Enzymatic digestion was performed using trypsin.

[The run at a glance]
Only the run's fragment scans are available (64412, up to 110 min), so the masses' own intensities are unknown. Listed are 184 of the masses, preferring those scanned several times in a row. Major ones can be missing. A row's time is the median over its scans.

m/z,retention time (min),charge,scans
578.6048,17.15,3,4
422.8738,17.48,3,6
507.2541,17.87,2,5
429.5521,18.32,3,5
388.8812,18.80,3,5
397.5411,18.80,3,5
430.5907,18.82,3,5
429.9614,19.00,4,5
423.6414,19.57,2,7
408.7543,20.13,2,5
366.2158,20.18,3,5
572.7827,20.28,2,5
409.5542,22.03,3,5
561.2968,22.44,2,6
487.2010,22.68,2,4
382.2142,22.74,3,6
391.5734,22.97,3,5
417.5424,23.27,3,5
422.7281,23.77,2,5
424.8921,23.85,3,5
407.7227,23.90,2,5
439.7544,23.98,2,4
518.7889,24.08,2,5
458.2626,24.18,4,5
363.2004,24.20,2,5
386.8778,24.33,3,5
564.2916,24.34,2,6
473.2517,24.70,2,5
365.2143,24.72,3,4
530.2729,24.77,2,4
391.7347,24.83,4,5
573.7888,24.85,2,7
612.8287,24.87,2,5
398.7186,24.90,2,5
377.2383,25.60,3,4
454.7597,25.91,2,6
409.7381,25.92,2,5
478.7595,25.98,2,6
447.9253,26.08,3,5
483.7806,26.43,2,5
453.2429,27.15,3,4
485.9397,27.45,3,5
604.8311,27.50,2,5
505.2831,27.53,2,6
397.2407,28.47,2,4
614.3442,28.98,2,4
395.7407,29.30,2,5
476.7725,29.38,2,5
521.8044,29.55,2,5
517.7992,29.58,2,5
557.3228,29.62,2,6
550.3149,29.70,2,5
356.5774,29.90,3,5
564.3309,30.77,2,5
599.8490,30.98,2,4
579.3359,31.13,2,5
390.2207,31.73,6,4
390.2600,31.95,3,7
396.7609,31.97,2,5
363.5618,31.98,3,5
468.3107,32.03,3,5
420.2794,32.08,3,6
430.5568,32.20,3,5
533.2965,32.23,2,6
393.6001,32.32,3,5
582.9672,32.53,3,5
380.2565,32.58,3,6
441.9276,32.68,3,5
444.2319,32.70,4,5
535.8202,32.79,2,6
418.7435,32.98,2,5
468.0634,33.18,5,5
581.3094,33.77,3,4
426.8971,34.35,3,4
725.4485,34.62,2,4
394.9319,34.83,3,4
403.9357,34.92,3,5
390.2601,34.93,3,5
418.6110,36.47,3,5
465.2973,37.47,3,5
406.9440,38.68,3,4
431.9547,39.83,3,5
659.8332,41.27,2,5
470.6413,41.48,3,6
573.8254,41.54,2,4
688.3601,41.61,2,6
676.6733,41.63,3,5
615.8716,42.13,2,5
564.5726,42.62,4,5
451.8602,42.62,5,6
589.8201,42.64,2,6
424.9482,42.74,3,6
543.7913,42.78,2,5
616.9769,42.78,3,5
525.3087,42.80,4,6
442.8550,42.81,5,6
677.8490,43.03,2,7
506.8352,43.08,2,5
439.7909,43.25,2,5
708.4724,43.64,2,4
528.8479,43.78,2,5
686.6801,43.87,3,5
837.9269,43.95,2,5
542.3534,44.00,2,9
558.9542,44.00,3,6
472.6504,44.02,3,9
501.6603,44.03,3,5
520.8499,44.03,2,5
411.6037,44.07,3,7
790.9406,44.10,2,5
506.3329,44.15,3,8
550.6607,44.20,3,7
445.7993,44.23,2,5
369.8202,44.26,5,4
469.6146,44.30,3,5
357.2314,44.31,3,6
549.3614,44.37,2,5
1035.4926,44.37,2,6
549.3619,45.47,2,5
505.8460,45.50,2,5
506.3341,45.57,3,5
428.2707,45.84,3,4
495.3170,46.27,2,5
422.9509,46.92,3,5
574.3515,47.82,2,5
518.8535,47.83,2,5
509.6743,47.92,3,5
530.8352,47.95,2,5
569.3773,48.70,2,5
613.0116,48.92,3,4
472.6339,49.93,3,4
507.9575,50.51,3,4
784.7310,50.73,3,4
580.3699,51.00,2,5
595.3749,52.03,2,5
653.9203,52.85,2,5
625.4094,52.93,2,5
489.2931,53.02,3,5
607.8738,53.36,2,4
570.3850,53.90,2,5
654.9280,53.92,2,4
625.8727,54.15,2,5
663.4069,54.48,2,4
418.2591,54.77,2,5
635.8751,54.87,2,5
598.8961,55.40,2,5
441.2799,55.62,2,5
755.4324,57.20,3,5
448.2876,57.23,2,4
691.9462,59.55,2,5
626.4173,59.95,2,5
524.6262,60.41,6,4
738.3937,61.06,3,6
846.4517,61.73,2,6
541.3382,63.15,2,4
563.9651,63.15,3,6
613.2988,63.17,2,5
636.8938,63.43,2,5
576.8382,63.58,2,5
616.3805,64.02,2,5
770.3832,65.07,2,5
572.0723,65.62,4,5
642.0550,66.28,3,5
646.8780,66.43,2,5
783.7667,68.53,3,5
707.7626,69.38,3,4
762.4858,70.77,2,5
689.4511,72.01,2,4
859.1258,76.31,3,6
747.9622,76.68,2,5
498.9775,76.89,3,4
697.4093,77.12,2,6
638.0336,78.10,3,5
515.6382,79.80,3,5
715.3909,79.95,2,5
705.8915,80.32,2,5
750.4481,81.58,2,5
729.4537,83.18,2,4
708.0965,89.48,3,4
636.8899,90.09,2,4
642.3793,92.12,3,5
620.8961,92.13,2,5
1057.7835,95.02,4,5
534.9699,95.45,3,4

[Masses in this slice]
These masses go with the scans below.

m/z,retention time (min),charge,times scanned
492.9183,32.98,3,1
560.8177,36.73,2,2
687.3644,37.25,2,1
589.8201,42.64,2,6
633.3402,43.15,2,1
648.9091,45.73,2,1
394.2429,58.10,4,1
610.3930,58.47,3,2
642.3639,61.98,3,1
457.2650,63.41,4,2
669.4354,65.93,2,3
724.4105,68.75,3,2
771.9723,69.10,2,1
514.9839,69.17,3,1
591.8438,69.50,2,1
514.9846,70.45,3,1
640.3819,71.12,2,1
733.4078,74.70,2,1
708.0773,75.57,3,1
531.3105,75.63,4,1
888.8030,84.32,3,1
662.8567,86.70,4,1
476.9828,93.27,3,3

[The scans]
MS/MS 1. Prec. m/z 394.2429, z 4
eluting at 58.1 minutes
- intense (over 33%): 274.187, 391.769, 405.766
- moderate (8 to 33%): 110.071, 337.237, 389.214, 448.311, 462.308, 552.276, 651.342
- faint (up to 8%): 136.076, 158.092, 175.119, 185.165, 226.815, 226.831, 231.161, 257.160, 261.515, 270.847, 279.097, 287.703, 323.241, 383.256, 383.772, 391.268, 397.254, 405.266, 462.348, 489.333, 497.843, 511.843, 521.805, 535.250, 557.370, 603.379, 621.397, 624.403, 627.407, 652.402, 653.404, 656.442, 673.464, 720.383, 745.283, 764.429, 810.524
Suggested sequence: [TMTpro]-RLVHLVYDVR
Probability: 99%
Fragment matches: 405.766: b4++ | 274.187: y2+ | 462.308: b5++ | 552.276: y4+ | 110.071: imm. H | 337.237: b3++ | 651.342: y5+ | 389.214: y3+ | 175.119: y1+ | 136.076: imm. Y | 656.442: b3-NH3+ | 810.524: b4+ | 257.160: y2-NH3+ | 673.464: b3+ | 270.847: b4+++ | 287.703: b2++ | 158.092: y1-NH3+ | 511.843: b6++ | 397.254: b4-NH3++ | 231.161: b1++ | 279.097: int YD | 535.250: y4-NH3+ | 764.429: y6+ | 557.370: b2-NH3+

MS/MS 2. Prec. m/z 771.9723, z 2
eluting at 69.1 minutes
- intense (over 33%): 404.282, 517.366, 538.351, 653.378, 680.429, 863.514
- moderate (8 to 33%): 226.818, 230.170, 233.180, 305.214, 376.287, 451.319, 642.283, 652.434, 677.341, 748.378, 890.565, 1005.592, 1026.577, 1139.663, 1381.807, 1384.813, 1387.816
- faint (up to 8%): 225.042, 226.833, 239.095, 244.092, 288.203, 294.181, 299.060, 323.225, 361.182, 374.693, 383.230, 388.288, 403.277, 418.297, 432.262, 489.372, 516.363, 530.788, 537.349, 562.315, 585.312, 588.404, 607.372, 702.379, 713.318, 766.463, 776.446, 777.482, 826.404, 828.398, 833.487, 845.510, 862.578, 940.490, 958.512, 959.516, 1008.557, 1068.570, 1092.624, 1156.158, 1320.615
Suggested sequence: [TMTpro]-VLYPIN[Deamidated]SK[TMTpro]
Probability: 99%
Fragment matches: 863.514: y5+ | 404.282: b1+ | 517.366: b2+ | 680.429: b3+ | 538.351: y2+ | 653.378: y3+ | 376.287: a1+ | 1026.577: y6+ | 1005.592: b6+ | 305.214: whole tag | 890.565: b5+ | 451.319: y1+ | 652.434: a3+ | 1139.663: y7+ | 766.463: y4+ | 489.372: a2+ | 777.482: b4+ | 845.510: y5-H2O+ | 1008.557: y6-H2O+ | 1092.624: b7+ | 432.262: y5++

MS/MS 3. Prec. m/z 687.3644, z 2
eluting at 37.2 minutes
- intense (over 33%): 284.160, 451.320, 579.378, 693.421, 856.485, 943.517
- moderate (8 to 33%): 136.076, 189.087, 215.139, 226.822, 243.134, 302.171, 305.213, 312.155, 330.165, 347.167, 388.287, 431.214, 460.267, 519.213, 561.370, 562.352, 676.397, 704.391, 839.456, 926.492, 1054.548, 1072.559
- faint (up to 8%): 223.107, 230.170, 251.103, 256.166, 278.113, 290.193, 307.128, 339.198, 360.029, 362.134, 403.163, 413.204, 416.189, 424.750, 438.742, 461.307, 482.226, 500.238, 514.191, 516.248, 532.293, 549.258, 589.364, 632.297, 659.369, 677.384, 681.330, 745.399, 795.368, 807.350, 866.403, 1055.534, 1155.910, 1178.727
Suggested sequence: STIESYNQK[TMTpro]
Probability: 99%
Fragment matches: 451.320: y1+ | 693.421: y3+ | 579.378: y2+ | 943.517: y5+ | 284.160: b3-H2O+ | 856.485: y4+ | 562.352: y2-NH3+ | 243.134: int IE | 189.087: b2+ | 676.397: y3-NH3+ | 1072.559: y6+ | 305.213: whole tag | 136.076: imm. Y | 926.492: y5-NH3+ | 215.139: int TI | 431.214: b4+ | 561.370: y2-H2O+ | 302.171: b3+ | 839.456: y4-NH3+ | 330.165: int IES | 1054.548: y6-H2O+ | 312.155: int IES-H2O | 278.113: int YN | 1055.534: y6-NH3+ | 413.204: b4-H2O+ | 223.107: int SY-CO | 251.103: int SY | 500.238: b5-H2O+

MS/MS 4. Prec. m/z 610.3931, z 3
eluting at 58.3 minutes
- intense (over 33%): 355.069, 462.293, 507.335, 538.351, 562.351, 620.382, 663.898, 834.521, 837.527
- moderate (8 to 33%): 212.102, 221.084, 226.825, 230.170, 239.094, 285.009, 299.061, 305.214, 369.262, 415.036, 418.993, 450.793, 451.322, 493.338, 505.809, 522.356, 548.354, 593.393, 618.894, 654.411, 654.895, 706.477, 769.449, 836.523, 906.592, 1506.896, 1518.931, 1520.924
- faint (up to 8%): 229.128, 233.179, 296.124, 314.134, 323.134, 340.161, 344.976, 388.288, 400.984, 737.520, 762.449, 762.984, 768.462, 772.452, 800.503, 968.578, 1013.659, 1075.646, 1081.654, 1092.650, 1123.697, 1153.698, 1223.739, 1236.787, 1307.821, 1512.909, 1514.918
Suggested sequence: [TMTpro]-K[TMTpro]ADSLIAAK[TMTpro]
Probability: 99%
Fragment matches: 562.351: b5++ | 462.293: b3++ | 451.322: y1+ | 593.393: y3+ | 522.356: y2+ | 618.894: b6++ | 505.809: b4++ | 654.411: b7++ | 706.477: y4+ | 906.592: y6+ | 305.214: whole tag | 369.262: b1++ | 1123.697: b5+ | 1092.650: y8+ | 1236.787: b6+ | 1307.821: b7+ | 737.520: b1+

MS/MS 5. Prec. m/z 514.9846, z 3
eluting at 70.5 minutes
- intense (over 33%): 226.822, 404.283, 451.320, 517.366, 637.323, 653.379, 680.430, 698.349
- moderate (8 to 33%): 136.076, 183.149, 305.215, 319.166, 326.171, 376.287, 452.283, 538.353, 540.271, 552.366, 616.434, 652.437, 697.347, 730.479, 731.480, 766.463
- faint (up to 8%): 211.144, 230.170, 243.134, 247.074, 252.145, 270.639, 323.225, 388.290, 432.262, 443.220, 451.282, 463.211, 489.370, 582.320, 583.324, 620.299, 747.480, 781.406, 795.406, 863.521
Same neutral mass as scan 2, in a different charge state. Recurring here: scan 2's b2+, b3+, y1+, y2+, y3+, y4+, y5+ and y5++.
Suggested sequence: [TMTpro]-VLYPIN[Deamidated]SK[TMTpro]
Probability: 99%
Fragment matches: 517.366: b2+ | 680.430: b3+ | 404.283: b1+ | 653.379: y3+ | 451.320: y1+ | 538.353: y2+ | 136.076: imm. Y | 376.287: a1+ | 652.437: a3+ | 183.149: int PI-CO | 305.215: whole tag | 766.463: y4+ | 326.171: int PIN[Deamidated] | 432.262: y5++ | 489.370: a2+ | 863.521: y5+ | 211.144: int PI

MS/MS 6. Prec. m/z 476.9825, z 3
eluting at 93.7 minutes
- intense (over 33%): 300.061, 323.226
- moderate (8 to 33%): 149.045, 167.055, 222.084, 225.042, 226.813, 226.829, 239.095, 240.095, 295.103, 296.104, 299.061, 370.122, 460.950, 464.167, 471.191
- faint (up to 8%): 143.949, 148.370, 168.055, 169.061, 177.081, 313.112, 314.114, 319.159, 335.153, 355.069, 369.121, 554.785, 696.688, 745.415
Suggested sequence: unidentified

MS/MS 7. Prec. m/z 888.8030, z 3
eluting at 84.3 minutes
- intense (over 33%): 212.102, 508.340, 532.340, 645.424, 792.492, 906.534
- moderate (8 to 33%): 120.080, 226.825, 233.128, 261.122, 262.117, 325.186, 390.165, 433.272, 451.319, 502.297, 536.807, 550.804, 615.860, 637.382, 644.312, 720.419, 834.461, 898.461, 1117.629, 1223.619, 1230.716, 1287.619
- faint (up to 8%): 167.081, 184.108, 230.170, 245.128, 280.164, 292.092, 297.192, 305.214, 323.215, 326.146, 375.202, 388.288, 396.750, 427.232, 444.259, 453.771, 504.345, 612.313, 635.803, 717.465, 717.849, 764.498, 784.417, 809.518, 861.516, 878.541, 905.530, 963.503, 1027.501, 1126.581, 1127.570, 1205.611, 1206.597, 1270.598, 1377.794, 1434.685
Suggested sequence: [TMTpro]-QVIFNPNLFPYENM[Oxidation]EGK[TMTpro]
Probability: 99%
Fragment matches: 906.534: b5+ | 645.424: b3+ | 532.340: b2+ | 792.492: b4+ | 508.340: y2+ | 212.102: int NP | 1223.619: y8-CH4SO+ | 433.272: b1+ | 1287.619: y8+ | 637.382: y3+ | 644.312: y8++ | 325.186: int PNL | 233.128: int PY-CO | 834.461: y5-CH4SO+ | 1117.629: b7+ | 898.461: y5+ | 451.319: y1+ | 390.165: int PYE | 120.080: imm. F | 262.117: int FN | 1230.716: b8+ | 261.122: int PY | 720.419: y4-CH4SO+ | 878.541: a5+ | 963.503: y6-CH4SO+ | 184.108: int NP-CO | 612.313: y8-CH4SO++ | 635.803: y8-NH3++ | 1027.501: y6+ | 784.417: y4+ | 504.345: a2+ | 764.498: a4+ | 326.146: int NPN | 717.849: y9++ | 305.214: whole tag | 1270.598: y8-NH3+ | 245.128: int FP | 1434.685: y9+ | 375.202: int IFN

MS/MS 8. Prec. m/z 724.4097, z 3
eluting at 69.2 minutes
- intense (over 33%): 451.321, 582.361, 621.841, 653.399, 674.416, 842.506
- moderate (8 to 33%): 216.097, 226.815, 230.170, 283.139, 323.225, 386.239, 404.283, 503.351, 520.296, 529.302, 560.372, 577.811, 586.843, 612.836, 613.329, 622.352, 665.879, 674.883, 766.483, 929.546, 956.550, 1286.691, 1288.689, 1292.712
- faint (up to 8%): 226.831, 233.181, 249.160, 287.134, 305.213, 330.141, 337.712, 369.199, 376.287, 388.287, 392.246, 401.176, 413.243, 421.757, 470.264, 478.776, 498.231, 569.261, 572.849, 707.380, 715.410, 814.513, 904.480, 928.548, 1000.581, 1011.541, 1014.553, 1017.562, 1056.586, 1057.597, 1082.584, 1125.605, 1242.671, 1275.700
Suggested sequence: [TMTpro]-VVGNPANTNAYIAMK[TMTpro]
Probability: 99%
Fragment matches: 674.416: b4+ | 653.399: y3+ | 582.361: y2+ | 451.321: y1+ | 842.506: b6+ | 766.483: y4+ | 404.283: b1+ | 929.546: y5+ | 956.550: b7+ | 503.351: b2+ | 560.372: b3+ | 216.097: int NT | 283.139: int NPA | 305.213: whole tag | 287.134: int ANT | 401.176: int ANTN | 376.287: a1+ | 1242.671: b10+ | 814.513: a6+ | 1000.581: y6+ | 498.231: int PANTN | 1057.597: b8+ | 928.548: a7+ | 330.141: int NTN

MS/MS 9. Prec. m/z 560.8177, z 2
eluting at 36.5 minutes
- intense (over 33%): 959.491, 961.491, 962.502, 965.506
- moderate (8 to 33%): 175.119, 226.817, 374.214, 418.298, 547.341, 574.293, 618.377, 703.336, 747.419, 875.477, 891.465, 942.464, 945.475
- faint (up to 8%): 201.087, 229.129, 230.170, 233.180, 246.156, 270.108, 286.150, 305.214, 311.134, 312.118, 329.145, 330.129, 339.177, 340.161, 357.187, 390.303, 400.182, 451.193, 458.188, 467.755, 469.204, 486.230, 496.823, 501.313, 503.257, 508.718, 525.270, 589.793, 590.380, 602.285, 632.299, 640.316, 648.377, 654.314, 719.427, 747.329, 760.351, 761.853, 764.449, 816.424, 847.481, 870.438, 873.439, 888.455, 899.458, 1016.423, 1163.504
Suggested sequence: [TMTpro]-LEAEQAR
Probability: 99%
Fragment matches: 574.293: y5+ | 374.214: y3+ | 175.119: y1+ | 747.419: b4+ | 618.377: b3+ | 547.341: b2+ | 703.336: y6+ | 875.477: b5+ | 418.298: b1+ | 246.156: y2+ | 305.214: whole tag | 229.129: y2-NH3+ | 503.257: y4+ | 357.187: y3-NH3+ | 329.145: int AEQ | 719.427: a4+ | 847.481: a5+ | 590.380: a3+ | 390.303: a1+ | 330.129: int EAE | 312.118: int EAE-H2O | 400.182: int AEQA | 458.188: int EAEQ | 486.230: y4-NH3+ | 311.134: int AEQ-H2O

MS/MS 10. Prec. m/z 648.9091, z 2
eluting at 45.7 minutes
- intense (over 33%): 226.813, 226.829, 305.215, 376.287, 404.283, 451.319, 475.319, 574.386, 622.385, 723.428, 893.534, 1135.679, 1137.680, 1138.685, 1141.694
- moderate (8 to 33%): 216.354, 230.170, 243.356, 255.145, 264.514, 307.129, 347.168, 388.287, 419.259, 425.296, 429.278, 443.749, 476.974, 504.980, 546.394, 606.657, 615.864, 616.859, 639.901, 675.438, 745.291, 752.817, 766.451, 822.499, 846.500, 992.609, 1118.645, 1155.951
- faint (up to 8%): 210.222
Suggested sequence: [TMTpro]-VAVTGNK[TMTpro]
Probability: 98%
Fragment matches: 404.283: b1+ | 475.319: b2+ | 574.386: b3+ | 723.428: y4+ | 893.534: y6+ | 376.287: a1+ | 622.385: y3+ | 305.215: whole tag | 451.319: y1+ | 822.499: y5+ | 675.438: b4+ | 639.901: parent-H2O++ | 846.500: b6+ | 546.394: a3+

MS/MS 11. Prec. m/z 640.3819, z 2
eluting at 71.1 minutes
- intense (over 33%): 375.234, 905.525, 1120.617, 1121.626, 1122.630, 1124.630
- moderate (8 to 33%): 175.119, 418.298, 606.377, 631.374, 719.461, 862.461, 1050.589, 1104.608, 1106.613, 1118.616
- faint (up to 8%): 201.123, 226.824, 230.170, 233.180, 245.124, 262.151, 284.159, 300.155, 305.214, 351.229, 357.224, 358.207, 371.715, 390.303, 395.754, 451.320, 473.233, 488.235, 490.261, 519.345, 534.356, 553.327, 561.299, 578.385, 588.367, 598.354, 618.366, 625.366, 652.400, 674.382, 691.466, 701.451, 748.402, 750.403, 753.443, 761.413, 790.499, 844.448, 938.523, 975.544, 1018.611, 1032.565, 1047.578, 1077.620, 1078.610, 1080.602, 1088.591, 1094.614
Suggested sequence: [TMTpro]-LTSLADLSR
Probability: 99%
Fragment matches: 375.234: y3+ | 905.525: b6+ | 418.298: b1+ | 862.461: y8+ | 175.119: y1+ | 606.377: b3+ | 719.461: b4+ | 631.374: parent-H2O++ | 245.124: y2-NH3+ | 390.303: a1+ | 305.214: whole tag | 790.499: b5+ | 761.413: y7+ | 519.345: b2+ | 490.261: y4+ | 588.367: b3-H2O+ | 262.151: y2+ | 1018.611: b7+ | 357.224: y3-H2O+ | 674.382: y6+ | 473.233: y4-NH3+ | 358.207: y3-NH3+ | 701.451: b4-H2O+ | 561.299: y5+ | 300.155: int LAD | 691.466: a4+ | 844.448: y8-H2O+ | 578.385: a3+

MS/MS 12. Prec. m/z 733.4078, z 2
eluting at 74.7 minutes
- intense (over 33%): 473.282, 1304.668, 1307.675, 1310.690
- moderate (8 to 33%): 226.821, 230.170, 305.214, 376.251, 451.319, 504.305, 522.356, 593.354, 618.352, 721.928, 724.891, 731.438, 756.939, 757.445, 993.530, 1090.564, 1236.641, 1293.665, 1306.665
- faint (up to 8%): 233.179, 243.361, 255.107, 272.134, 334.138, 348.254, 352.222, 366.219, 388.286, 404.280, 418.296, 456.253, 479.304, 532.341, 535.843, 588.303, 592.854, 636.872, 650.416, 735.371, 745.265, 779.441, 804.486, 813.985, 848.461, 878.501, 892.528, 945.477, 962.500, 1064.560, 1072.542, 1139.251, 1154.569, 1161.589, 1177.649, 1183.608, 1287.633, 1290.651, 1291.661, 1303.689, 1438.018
Suggested sequence: [TMTpro]-AQNIFDALNR
Probability: 99%
Fragment matches: 473.282: y4+ | 618.352: b3+ | 993.530: b6+ | 376.251: b1+ | 731.438: b4+ | 724.891: parent-NH3++ | 305.214: whole tag | 1090.564: y9+ | 504.305: b2+ | 962.500: y8+ | 272.134: y2-NH3+ | 735.371: y6+ | 1064.560: b7+ | 878.501: b5+ | 1177.649: b8+ | 456.253: y4-NH3+ | 588.303: y5+ | 348.254: a1+ | 945.477: y8-NH3+ | 1072.542: y9-H2O+ | 848.461: y7+ | 334.138: int FDA

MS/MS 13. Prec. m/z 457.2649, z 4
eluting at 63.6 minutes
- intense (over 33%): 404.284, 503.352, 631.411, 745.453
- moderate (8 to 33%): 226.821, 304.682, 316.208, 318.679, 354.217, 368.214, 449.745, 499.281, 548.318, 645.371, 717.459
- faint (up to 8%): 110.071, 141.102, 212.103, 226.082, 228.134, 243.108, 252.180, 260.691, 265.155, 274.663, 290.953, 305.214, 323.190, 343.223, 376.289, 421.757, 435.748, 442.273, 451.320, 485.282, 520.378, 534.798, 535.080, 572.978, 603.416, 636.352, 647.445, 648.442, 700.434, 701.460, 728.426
Suggested sequence: [TMTpro]-HGHVYVALPPLYR
Probability: 99%
Fragment matches: 548.318: y4+ | 449.745: b5++ | 368.214: b4++ | 318.679: b3++ | 499.281: b6++ | 645.371: y5+ | 323.190: y5++ | 110.071: imm. H | 534.798: b7++ | 274.663: y4++ | 442.273: b1+ | 636.352: b3+ | 305.214: whole tag

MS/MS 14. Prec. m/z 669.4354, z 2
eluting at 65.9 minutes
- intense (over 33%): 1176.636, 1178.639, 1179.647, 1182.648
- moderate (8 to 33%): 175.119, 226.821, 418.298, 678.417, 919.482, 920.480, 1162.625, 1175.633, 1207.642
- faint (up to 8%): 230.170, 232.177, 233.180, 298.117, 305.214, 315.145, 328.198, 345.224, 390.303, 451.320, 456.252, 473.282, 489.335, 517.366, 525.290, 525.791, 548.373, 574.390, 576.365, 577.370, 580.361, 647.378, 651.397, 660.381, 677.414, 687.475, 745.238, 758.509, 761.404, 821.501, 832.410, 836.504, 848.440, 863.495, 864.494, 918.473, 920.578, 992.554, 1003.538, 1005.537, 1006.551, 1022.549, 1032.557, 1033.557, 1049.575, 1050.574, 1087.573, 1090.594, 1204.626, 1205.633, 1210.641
Suggested sequence: [TMTpro]-LVGIAEK[TMTpro]
Probability: 90%
Fragment matches: 418.298: b1+ | 305.214: whole tag | 390.303: a1+ | 651.397: y3+ | 920.578: y6+ | 574.390: b3+ | 687.475: b4+ | 517.366: b2+ | 821.501: y5+ | 451.320: y1+ | 580.361: y2+ | 758.509: b5+
Apparently also in the isolation window: [TMTpro]-LASTWQGIR/2 at m/z 668.39, with 175.119: y1+ | 345.224: y3+ | 473.282: y4+ | 489.335: b2+ | 576.365: b3+ | 677.414: b4+ | 863.495: b5+ | 918.473: y8+

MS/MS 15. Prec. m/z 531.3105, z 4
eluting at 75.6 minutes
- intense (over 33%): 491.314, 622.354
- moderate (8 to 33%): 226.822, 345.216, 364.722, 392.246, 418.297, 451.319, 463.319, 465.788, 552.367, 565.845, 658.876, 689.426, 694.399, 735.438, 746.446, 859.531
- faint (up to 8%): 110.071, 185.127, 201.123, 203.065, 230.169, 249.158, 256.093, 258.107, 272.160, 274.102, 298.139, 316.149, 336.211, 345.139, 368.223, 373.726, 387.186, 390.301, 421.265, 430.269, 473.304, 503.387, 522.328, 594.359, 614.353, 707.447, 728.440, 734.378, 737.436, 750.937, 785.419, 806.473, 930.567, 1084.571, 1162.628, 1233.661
Suggested sequence: [TMTpro]-SVMLAADSIALGHTK[TMTpro]
Probability: 99%
Fragment matches: 622.354: b3+ | 491.314: b2+ | 552.367: y2+ | 735.438: b4+ | 746.446: y4+ | 392.246: b1+ | 451.319: y1+ | 465.788: y6++ | 689.426: y3+ | 345.216: y3++ | 658.876: y10++ | 859.531: y5+ | 694.399: y11++ | 565.845: y8++ | 463.319: a2+ | 364.722: y4-H2O++ | 930.567: y6+ | 373.726: y4++ | 430.269: y5++ | 806.473: b5+ | 336.211: y3-H2O++ | 594.359: a3+ | 473.304: b2-H2O+ | 421.265: y5-H2O++ | 387.186: int ADSI | 522.328: y7++ | 614.353: y9-H2O++ | 298.139: int DSI-H2O | 316.149: int DSI | 185.127: int LA | 110.071: imm. H | 274.102: int ADS | 728.440: y4-H2O+ | 345.139: int AADS | 707.447: a4+ | 258.107: int AAD | 750.937: y12++ | 256.093: int ADS-H2O | 201.123: int SI | 272.160: int SIA | 203.065: int DS

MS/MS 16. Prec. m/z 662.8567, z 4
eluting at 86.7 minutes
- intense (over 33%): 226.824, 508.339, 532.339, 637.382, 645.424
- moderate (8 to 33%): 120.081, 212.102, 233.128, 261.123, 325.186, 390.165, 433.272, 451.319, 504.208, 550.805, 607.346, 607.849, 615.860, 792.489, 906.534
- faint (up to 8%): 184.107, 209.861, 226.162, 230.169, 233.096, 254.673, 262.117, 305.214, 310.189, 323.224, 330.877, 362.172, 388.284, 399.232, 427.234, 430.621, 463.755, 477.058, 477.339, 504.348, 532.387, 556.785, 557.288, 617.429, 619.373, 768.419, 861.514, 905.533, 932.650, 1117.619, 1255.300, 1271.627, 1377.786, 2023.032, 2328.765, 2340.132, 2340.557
Against scan 7, the neutral mass is about 15.99 Da lighter. The peaks in common include that scan's b2+, b3+, b4+, b5+, b7+, y1+, y2+ and y3+. Moved by the same mass: scan 7's y4+ to 768.419, y8+ to 1271.627.
Suggested sequence: [TMTpro]-QVIFNPNLFPYENMEGK[TMTpro]
Probability: 99%
Fragment matches: 508.339: y2+ | 532.339: b2+ | 645.424: b3+ | 637.382: y3+ | 906.534: b5+ | 433.272: b1+ | 792.489: b4+ | 451.319: y1+ | 212.102: int NP | 390.165: int PYE | 120.081: imm. F | 261.123: int PY | 233.128: int PY-CO | 325.186: int PNL | 504.208: int PYEN | 619.373: y3-H2O+ | 768.419: y4+ | 305.214: whole tag | 504.348: a2+ | 617.429: a3+ | 262.117: int FN | 1377.786: b9+ | 1117.619: b7+ | 254.673: y2++ | 1271.627: y8+ | 226.162: y1++ | 310.189: y3-H2O++ | 184.107: int NP-CO

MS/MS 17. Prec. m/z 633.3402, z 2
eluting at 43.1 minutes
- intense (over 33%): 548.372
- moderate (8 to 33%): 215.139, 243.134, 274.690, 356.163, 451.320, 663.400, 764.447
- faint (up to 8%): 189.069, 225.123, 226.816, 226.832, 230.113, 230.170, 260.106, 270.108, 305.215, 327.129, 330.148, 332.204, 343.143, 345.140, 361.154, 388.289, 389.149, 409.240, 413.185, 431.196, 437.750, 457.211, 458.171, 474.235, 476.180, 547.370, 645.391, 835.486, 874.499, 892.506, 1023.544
Suggested sequence: EIMGATDPK[TMTpro]
Probability: 99%
Fragment matches: 548.372: y2+ | 215.139: a2+ | 243.134: b2+ | 451.320: y1+ | 663.400: y3+ | 764.447: y4+ | 356.163: b3-H2O+ | 413.185: b4-H2O+ | 892.506: y6+ | 260.106: int MGA | 189.069: int MG | 305.215: whole tag | 361.154: int MGAT | 835.486: y5+ | 1023.544: y7+ | 345.140: int GATD | 225.123: b2-H2O+ | 230.113: int GAT | 431.196: b4+ | 874.499: y6-H2O+ | 437.750: y6-H2O++ | 409.240: y5-H2O++ | 645.391: y3-H2O+

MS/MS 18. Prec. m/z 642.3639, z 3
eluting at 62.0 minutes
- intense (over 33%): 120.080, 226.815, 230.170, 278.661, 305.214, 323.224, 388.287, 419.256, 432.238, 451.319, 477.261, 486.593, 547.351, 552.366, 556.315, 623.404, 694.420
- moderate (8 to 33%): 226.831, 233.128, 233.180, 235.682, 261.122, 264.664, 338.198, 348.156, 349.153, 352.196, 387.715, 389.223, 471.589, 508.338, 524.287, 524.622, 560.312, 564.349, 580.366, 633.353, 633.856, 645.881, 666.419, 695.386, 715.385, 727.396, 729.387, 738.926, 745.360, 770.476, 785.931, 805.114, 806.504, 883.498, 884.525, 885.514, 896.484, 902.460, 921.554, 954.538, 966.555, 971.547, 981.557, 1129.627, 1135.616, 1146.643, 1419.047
Suggested sequence: NK[TMTpro]FPYSNFATK[TMTpro]
Probability: 99%
Fragment matches: 547.351: b2+ | 451.319: y1+ | 552.366: y2+ | 623.404: y3+ | 120.080: imm. F | 305.214: whole tag | 694.420: b3+ | 770.476: y4+ | 666.419: a3+ | 971.547: y6+ | 348.156: int PYS | 884.525: y5+ | 349.153: int SNF | 954.538: b5+

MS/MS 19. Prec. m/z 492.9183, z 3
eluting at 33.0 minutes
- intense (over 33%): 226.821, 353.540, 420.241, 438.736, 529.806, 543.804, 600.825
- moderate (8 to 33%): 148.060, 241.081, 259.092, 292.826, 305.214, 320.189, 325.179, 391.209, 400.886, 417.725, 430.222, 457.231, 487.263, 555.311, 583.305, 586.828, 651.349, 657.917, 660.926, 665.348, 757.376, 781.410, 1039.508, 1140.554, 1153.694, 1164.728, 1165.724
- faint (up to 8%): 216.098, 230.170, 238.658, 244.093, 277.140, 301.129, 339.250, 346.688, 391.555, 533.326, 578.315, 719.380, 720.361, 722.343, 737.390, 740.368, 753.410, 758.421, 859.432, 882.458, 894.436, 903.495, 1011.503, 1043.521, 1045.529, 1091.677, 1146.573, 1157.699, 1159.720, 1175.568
Suggested sequence: [TMTpro]-DYHRPINEE
Probability: 99%
Fragment matches: 420.241: b1+ | 600.825: b7++ | 438.736: b4++ | 543.804: b6++ | 148.060: y1+ | 583.305: b2+ | 259.092: y2-H2O+ | 430.222: b4-NH3++ | 757.376: y6+ | 487.263: b5++ | 665.348: b8++ | 1039.508: y8-H2O+ | 305.214: whole tag | 555.311: a2+ | 457.231: int YHR | 301.129: int YH | 216.098: int NE-CO | 244.093: int NE | 859.432: b4-NH3+ | 720.361: b3+ | 894.436: y7+

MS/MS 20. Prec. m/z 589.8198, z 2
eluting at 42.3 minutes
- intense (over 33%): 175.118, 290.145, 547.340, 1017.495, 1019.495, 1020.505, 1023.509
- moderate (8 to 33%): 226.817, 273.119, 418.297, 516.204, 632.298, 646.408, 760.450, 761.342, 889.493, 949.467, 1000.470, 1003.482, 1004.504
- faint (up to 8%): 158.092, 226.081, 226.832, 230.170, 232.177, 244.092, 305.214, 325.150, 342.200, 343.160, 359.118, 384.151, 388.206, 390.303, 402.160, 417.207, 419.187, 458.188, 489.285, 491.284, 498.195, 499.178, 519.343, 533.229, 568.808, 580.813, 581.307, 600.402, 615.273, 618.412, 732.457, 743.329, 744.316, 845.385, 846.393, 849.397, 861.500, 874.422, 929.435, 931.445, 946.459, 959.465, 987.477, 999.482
Suggested sequence: [TMTpro]-LEVNEDR
Probability: 99%
Fragment matches: 175.118: y1+ | 290.145: y2+ | 547.340: b2+ | 632.298: y5+ | 646.408: b3+ | 418.297: b1+ | 760.450: b4+ | 889.493: b5+ | 761.342: y6+ | 516.204: y4-NH3+ | 273.119: y2-NH3+ | 158.092: y1-NH3+ | 390.303: a1+ | 533.229: y4+ | 305.214: whole tag | 244.092: int NE | 618.412: a3+ | 580.813: parent-H2O++ | 419.187: y3+ | 861.500: a5+ | 581.307: parent-NH3++ | 615.273: y5-NH3+ | 519.343: a2+ | 359.118: int NED | 402.160: y3-NH3+ | 226.081: int NE-H2O | 343.160: int EVN | 744.316: y6-NH3+ | 743.329: y6-H2O+ | 732.457: a4+ | 325.150: int EVN-H2O | 458.188: int VNED

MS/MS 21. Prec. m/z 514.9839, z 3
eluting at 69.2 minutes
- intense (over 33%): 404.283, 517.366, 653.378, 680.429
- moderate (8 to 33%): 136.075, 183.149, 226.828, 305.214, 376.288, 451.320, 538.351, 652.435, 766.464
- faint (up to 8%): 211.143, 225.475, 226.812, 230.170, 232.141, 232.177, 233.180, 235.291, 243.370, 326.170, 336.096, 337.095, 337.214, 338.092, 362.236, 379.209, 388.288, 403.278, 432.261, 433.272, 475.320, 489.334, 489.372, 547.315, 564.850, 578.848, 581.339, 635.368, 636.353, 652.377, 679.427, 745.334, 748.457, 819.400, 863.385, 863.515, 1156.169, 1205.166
Same neutral mass as scan 2, at another charge and at about the same time. The peaks in common include scan 2's b2+, b3+, y1+, y2+, y3+, y4+, y5+ and y5++.
Suggested sequence: [TMTpro]-VLYPIN[Deamidated]SK[TMTpro]
Probability: 99%
Fragment matches: 680.429: b3+ | 517.366: b2+ | 653.378: y3+ | 404.283: b1+ | 538.351: y2+ | 136.075: imm. Y | 451.320: y1+ | 183.149: int PI-CO | 766.464: y4+ | 652.435: a3+ | 376.288: a1+ | 305.214: whole tag | 489.372: a2+ | 636.353: y3-NH3+ | 635.368: y3-H2O+ | 863.515: y5+ | 326.170: int PIN[Deamidated] | 432.261: y5++ | 211.143: int PI | 748.457: y4-H2O+

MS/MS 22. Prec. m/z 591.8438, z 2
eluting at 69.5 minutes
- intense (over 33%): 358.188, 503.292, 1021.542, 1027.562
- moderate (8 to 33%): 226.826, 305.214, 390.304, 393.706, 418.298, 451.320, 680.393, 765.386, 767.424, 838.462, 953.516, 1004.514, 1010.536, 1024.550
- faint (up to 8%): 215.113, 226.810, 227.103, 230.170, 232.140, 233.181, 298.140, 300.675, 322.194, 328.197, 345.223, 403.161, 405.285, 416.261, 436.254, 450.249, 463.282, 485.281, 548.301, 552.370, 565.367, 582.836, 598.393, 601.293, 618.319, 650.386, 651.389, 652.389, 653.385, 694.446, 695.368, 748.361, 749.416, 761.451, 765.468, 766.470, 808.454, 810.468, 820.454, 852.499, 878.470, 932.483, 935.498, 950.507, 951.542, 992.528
Suggested sequence: [TMTpro]-IFDSALGR
Probability: 99%
Fragment matches: 503.292: y5+ | 680.393: b3+ | 838.462: b5+ | 418.298: b1+ | 765.386: y7+ | 767.424: b4+ | 305.214: whole tag | 390.304: a1+ | 328.197: y3-NH3+ | 215.113: y2-NH3+ | 749.416: b4-H2O+ | 565.367: b2+ | 951.542: b6+ | 416.261: y4+ | 582.836: parent-H2O++ | 810.468: a5+ | 618.319: y6+ | 820.454: b5-H2O+ | 345.223: y3+ | 485.281: y5-H2O+ | 232.140: y2+ | 748.361: y7-NH3+ | 601.293: y6-NH3+

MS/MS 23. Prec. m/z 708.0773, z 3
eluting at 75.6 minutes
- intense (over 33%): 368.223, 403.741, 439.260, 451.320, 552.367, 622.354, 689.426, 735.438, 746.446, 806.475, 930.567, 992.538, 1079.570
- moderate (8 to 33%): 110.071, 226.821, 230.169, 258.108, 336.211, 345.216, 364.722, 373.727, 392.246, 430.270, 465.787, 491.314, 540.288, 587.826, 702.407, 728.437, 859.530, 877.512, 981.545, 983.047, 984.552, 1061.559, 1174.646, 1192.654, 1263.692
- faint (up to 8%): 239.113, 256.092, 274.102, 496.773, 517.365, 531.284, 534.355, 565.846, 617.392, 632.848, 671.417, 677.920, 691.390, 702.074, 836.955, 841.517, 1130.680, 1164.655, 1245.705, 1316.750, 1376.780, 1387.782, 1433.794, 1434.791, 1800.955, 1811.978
The same neutral mass as scan 15, in a different charge state and at about the same time. Shared peaks include that scan's y3++, y4+, y4++, y5+, y5++, y6+, y6++ and y8++.
Suggested sequence: [TMTpro]-SVMLAADSIALGHTK[TMTpro]
Probability: 99%
Fragment matches: 552.367: y2+ | 746.446: y4+ | 735.438: b4+ | 622.354: b3+ | 451.320: y1+ | 806.475: b5+ | 1079.570: b8+ | 689.426: y3+ | 930.567: y6+ | 992.538: b7+ | 1061.559: b8-H2O+ | 345.216: y3++ | 859.530: y5+ | 491.314: b2+ | 336.211: y3-H2O++ | 364.722: y4-H2O++ | 110.071: imm. H | 373.727: y4++ | 702.407: parent-NH3+++ | 877.512: b6+ | 1263.692: b10+ | 392.246: b1+ | 465.787: y6++ | 430.270: y5++ | 1192.654: b9+ | 728.437: y4-H2O+ | 258.108: int AAD | 1174.646: b9-H2O+ | 534.355: y2-H2O+ | 1434.791: b12+ iso1 | 256.092: int ADS-H2O | 702.074: parent-H2O+++ | 1433.794: b12+ | 671.417: y3-H2O+ | 1387.782: y11+ | 1316.750: y10+ | 1130.680: y8+ | 565.846: y8++ | 1245.705: y9+ | 1376.780: b11+ | 274.102: int ADS | 239.113: int HT | 841.517: y5-H2O+ | 1164.655: a9+

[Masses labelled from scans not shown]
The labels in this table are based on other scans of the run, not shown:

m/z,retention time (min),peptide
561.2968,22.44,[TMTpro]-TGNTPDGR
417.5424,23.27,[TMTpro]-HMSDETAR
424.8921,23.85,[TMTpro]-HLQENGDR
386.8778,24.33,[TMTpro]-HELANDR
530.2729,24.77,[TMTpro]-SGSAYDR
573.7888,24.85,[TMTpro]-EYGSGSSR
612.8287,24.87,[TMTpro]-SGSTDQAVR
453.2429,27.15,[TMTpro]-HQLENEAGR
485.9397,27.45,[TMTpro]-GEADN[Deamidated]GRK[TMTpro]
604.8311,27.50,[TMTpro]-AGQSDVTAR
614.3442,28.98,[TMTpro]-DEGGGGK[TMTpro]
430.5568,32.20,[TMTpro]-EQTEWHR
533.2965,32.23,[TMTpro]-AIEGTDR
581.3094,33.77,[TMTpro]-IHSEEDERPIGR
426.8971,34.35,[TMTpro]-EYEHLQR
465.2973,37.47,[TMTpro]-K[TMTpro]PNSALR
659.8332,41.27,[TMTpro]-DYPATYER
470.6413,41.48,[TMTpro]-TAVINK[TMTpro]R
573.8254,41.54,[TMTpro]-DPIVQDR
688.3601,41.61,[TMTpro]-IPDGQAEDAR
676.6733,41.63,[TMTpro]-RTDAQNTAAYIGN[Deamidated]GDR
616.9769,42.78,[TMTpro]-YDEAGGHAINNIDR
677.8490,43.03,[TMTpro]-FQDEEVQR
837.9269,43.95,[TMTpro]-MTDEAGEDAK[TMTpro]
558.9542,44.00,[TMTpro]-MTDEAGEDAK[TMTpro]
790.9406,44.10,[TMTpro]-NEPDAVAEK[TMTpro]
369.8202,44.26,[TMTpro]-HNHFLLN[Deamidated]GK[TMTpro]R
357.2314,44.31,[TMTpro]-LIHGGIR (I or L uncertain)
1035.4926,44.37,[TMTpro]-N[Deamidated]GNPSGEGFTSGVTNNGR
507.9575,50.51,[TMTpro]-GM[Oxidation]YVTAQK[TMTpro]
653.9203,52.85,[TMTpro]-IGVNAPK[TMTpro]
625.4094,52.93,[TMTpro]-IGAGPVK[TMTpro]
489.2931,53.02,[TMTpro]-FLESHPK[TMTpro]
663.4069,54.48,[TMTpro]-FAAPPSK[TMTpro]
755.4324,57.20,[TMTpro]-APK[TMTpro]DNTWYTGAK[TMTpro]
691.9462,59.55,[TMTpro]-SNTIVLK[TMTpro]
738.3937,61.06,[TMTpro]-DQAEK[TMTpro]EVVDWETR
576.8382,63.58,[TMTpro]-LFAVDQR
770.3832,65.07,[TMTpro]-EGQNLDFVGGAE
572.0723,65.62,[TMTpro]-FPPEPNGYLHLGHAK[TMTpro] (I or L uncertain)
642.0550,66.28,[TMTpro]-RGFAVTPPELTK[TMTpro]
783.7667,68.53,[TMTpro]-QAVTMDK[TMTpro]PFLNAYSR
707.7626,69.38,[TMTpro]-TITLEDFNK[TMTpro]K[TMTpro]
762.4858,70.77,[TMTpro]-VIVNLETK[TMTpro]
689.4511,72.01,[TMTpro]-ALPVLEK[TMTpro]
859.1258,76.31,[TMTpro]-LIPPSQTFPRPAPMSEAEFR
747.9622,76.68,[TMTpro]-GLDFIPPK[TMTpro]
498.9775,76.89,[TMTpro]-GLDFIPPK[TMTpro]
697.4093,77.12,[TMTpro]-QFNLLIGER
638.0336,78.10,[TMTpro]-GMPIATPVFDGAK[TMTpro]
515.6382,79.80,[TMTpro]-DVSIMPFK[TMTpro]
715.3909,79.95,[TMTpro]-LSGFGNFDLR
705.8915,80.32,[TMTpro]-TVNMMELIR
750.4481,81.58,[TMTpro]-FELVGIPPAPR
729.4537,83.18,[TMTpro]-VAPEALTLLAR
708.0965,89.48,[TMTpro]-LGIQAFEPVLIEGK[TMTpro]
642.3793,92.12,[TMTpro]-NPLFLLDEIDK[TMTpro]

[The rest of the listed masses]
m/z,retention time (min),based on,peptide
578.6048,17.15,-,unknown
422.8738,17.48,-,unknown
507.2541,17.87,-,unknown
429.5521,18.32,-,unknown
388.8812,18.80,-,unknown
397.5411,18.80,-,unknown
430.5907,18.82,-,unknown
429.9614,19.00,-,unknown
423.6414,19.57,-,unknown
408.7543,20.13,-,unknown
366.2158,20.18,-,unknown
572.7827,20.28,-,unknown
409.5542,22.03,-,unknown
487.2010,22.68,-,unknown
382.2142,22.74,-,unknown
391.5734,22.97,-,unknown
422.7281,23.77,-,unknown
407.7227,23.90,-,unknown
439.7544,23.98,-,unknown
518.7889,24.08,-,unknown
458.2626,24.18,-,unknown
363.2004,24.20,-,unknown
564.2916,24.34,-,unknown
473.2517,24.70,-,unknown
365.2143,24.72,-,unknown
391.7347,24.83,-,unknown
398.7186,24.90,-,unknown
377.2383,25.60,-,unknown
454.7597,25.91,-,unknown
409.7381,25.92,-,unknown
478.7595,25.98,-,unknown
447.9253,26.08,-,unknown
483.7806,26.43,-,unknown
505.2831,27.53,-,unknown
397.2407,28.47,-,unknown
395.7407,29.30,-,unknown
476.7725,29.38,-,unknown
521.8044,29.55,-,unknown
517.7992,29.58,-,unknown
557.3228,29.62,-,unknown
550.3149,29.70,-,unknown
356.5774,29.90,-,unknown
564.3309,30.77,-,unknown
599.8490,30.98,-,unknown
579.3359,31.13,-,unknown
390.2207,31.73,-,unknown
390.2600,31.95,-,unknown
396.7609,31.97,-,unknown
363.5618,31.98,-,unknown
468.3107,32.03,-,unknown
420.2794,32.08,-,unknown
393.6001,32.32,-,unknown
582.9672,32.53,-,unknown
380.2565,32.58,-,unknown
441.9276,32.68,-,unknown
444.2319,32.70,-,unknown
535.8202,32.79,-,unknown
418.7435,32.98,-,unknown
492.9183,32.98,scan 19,[TMTpro]-DYHRPINEE
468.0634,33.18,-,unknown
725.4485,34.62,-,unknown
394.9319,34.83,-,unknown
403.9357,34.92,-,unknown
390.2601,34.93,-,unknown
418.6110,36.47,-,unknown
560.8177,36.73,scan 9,[TMTpro]-LEAEQAR
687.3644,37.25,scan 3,STIESYNQK[TMTpro]
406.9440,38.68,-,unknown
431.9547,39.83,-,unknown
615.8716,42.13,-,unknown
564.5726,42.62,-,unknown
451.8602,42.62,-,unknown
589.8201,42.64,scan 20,[TMTpro]-LEVNEDR
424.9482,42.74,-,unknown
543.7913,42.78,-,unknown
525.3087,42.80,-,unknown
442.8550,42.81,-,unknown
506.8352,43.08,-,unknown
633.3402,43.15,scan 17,EIMGATDPK[TMTpro]
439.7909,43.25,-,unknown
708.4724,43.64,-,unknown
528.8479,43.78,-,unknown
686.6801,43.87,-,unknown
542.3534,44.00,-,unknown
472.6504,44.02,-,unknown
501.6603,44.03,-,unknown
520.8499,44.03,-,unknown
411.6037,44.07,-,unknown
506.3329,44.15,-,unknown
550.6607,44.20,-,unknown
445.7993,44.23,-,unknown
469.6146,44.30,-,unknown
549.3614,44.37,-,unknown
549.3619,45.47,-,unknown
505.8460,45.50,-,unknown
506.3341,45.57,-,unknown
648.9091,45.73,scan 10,[TMTpro]-VAVTGNK[TMTpro]
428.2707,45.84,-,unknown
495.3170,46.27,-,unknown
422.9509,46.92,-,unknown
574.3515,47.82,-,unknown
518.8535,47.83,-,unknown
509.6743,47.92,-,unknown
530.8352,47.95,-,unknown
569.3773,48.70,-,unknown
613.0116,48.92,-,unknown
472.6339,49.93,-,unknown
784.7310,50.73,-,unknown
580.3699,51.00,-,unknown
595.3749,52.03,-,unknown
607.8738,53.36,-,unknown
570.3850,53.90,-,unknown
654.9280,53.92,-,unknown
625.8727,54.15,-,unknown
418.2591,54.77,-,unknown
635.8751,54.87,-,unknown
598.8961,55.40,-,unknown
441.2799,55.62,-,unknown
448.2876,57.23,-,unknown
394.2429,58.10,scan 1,[TMTpro]-RLVHLVYDVR
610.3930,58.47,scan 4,[TMTpro]-K[TMTpro]ADSLIAAK[TMTpro]
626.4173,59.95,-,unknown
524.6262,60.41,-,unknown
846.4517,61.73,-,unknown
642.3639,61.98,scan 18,NK[TMTpro]FPYSNFATK[TMTpro]
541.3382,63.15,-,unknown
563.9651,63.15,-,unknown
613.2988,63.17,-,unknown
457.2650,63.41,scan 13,[TMTpro]-HGHVYVALPPLYR
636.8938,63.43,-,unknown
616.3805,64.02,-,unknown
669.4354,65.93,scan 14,[TMTpro]-LVGIAEK[TMTpro]
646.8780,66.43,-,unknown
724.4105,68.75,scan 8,[TMTpro]-VVGNPANTNAYIAMK[TMTpro]
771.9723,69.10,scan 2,[TMTpro]-VLYPIN[Deamidated]SK[TMTpro]
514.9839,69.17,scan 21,[TMTpro]-VLYPIN[Deamidated]SK[TMTpro]
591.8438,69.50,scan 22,[TMTpro]-IFDSALGR
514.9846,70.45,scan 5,[TMTpro]-VLYPIN[Deamidated]SK[TMTpro]
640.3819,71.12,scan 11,[TMTpro]-LTSLADLSR
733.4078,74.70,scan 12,[TMTpro]-AQNIFDALNR
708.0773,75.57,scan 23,[TMTpro]-SVMLAADSIALGHTK[TMTpro]
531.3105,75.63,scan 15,[TMTpro]-SVMLAADSIALGHTK[TMTpro]
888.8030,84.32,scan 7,[TMTpro]-QVIFNPNLFPYENM[Oxidation]EGK[TMTpro]
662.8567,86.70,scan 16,[TMTpro]-QVIFNPNLFPYENMEGK[TMTpro]
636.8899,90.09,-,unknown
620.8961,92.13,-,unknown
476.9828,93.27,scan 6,unknown
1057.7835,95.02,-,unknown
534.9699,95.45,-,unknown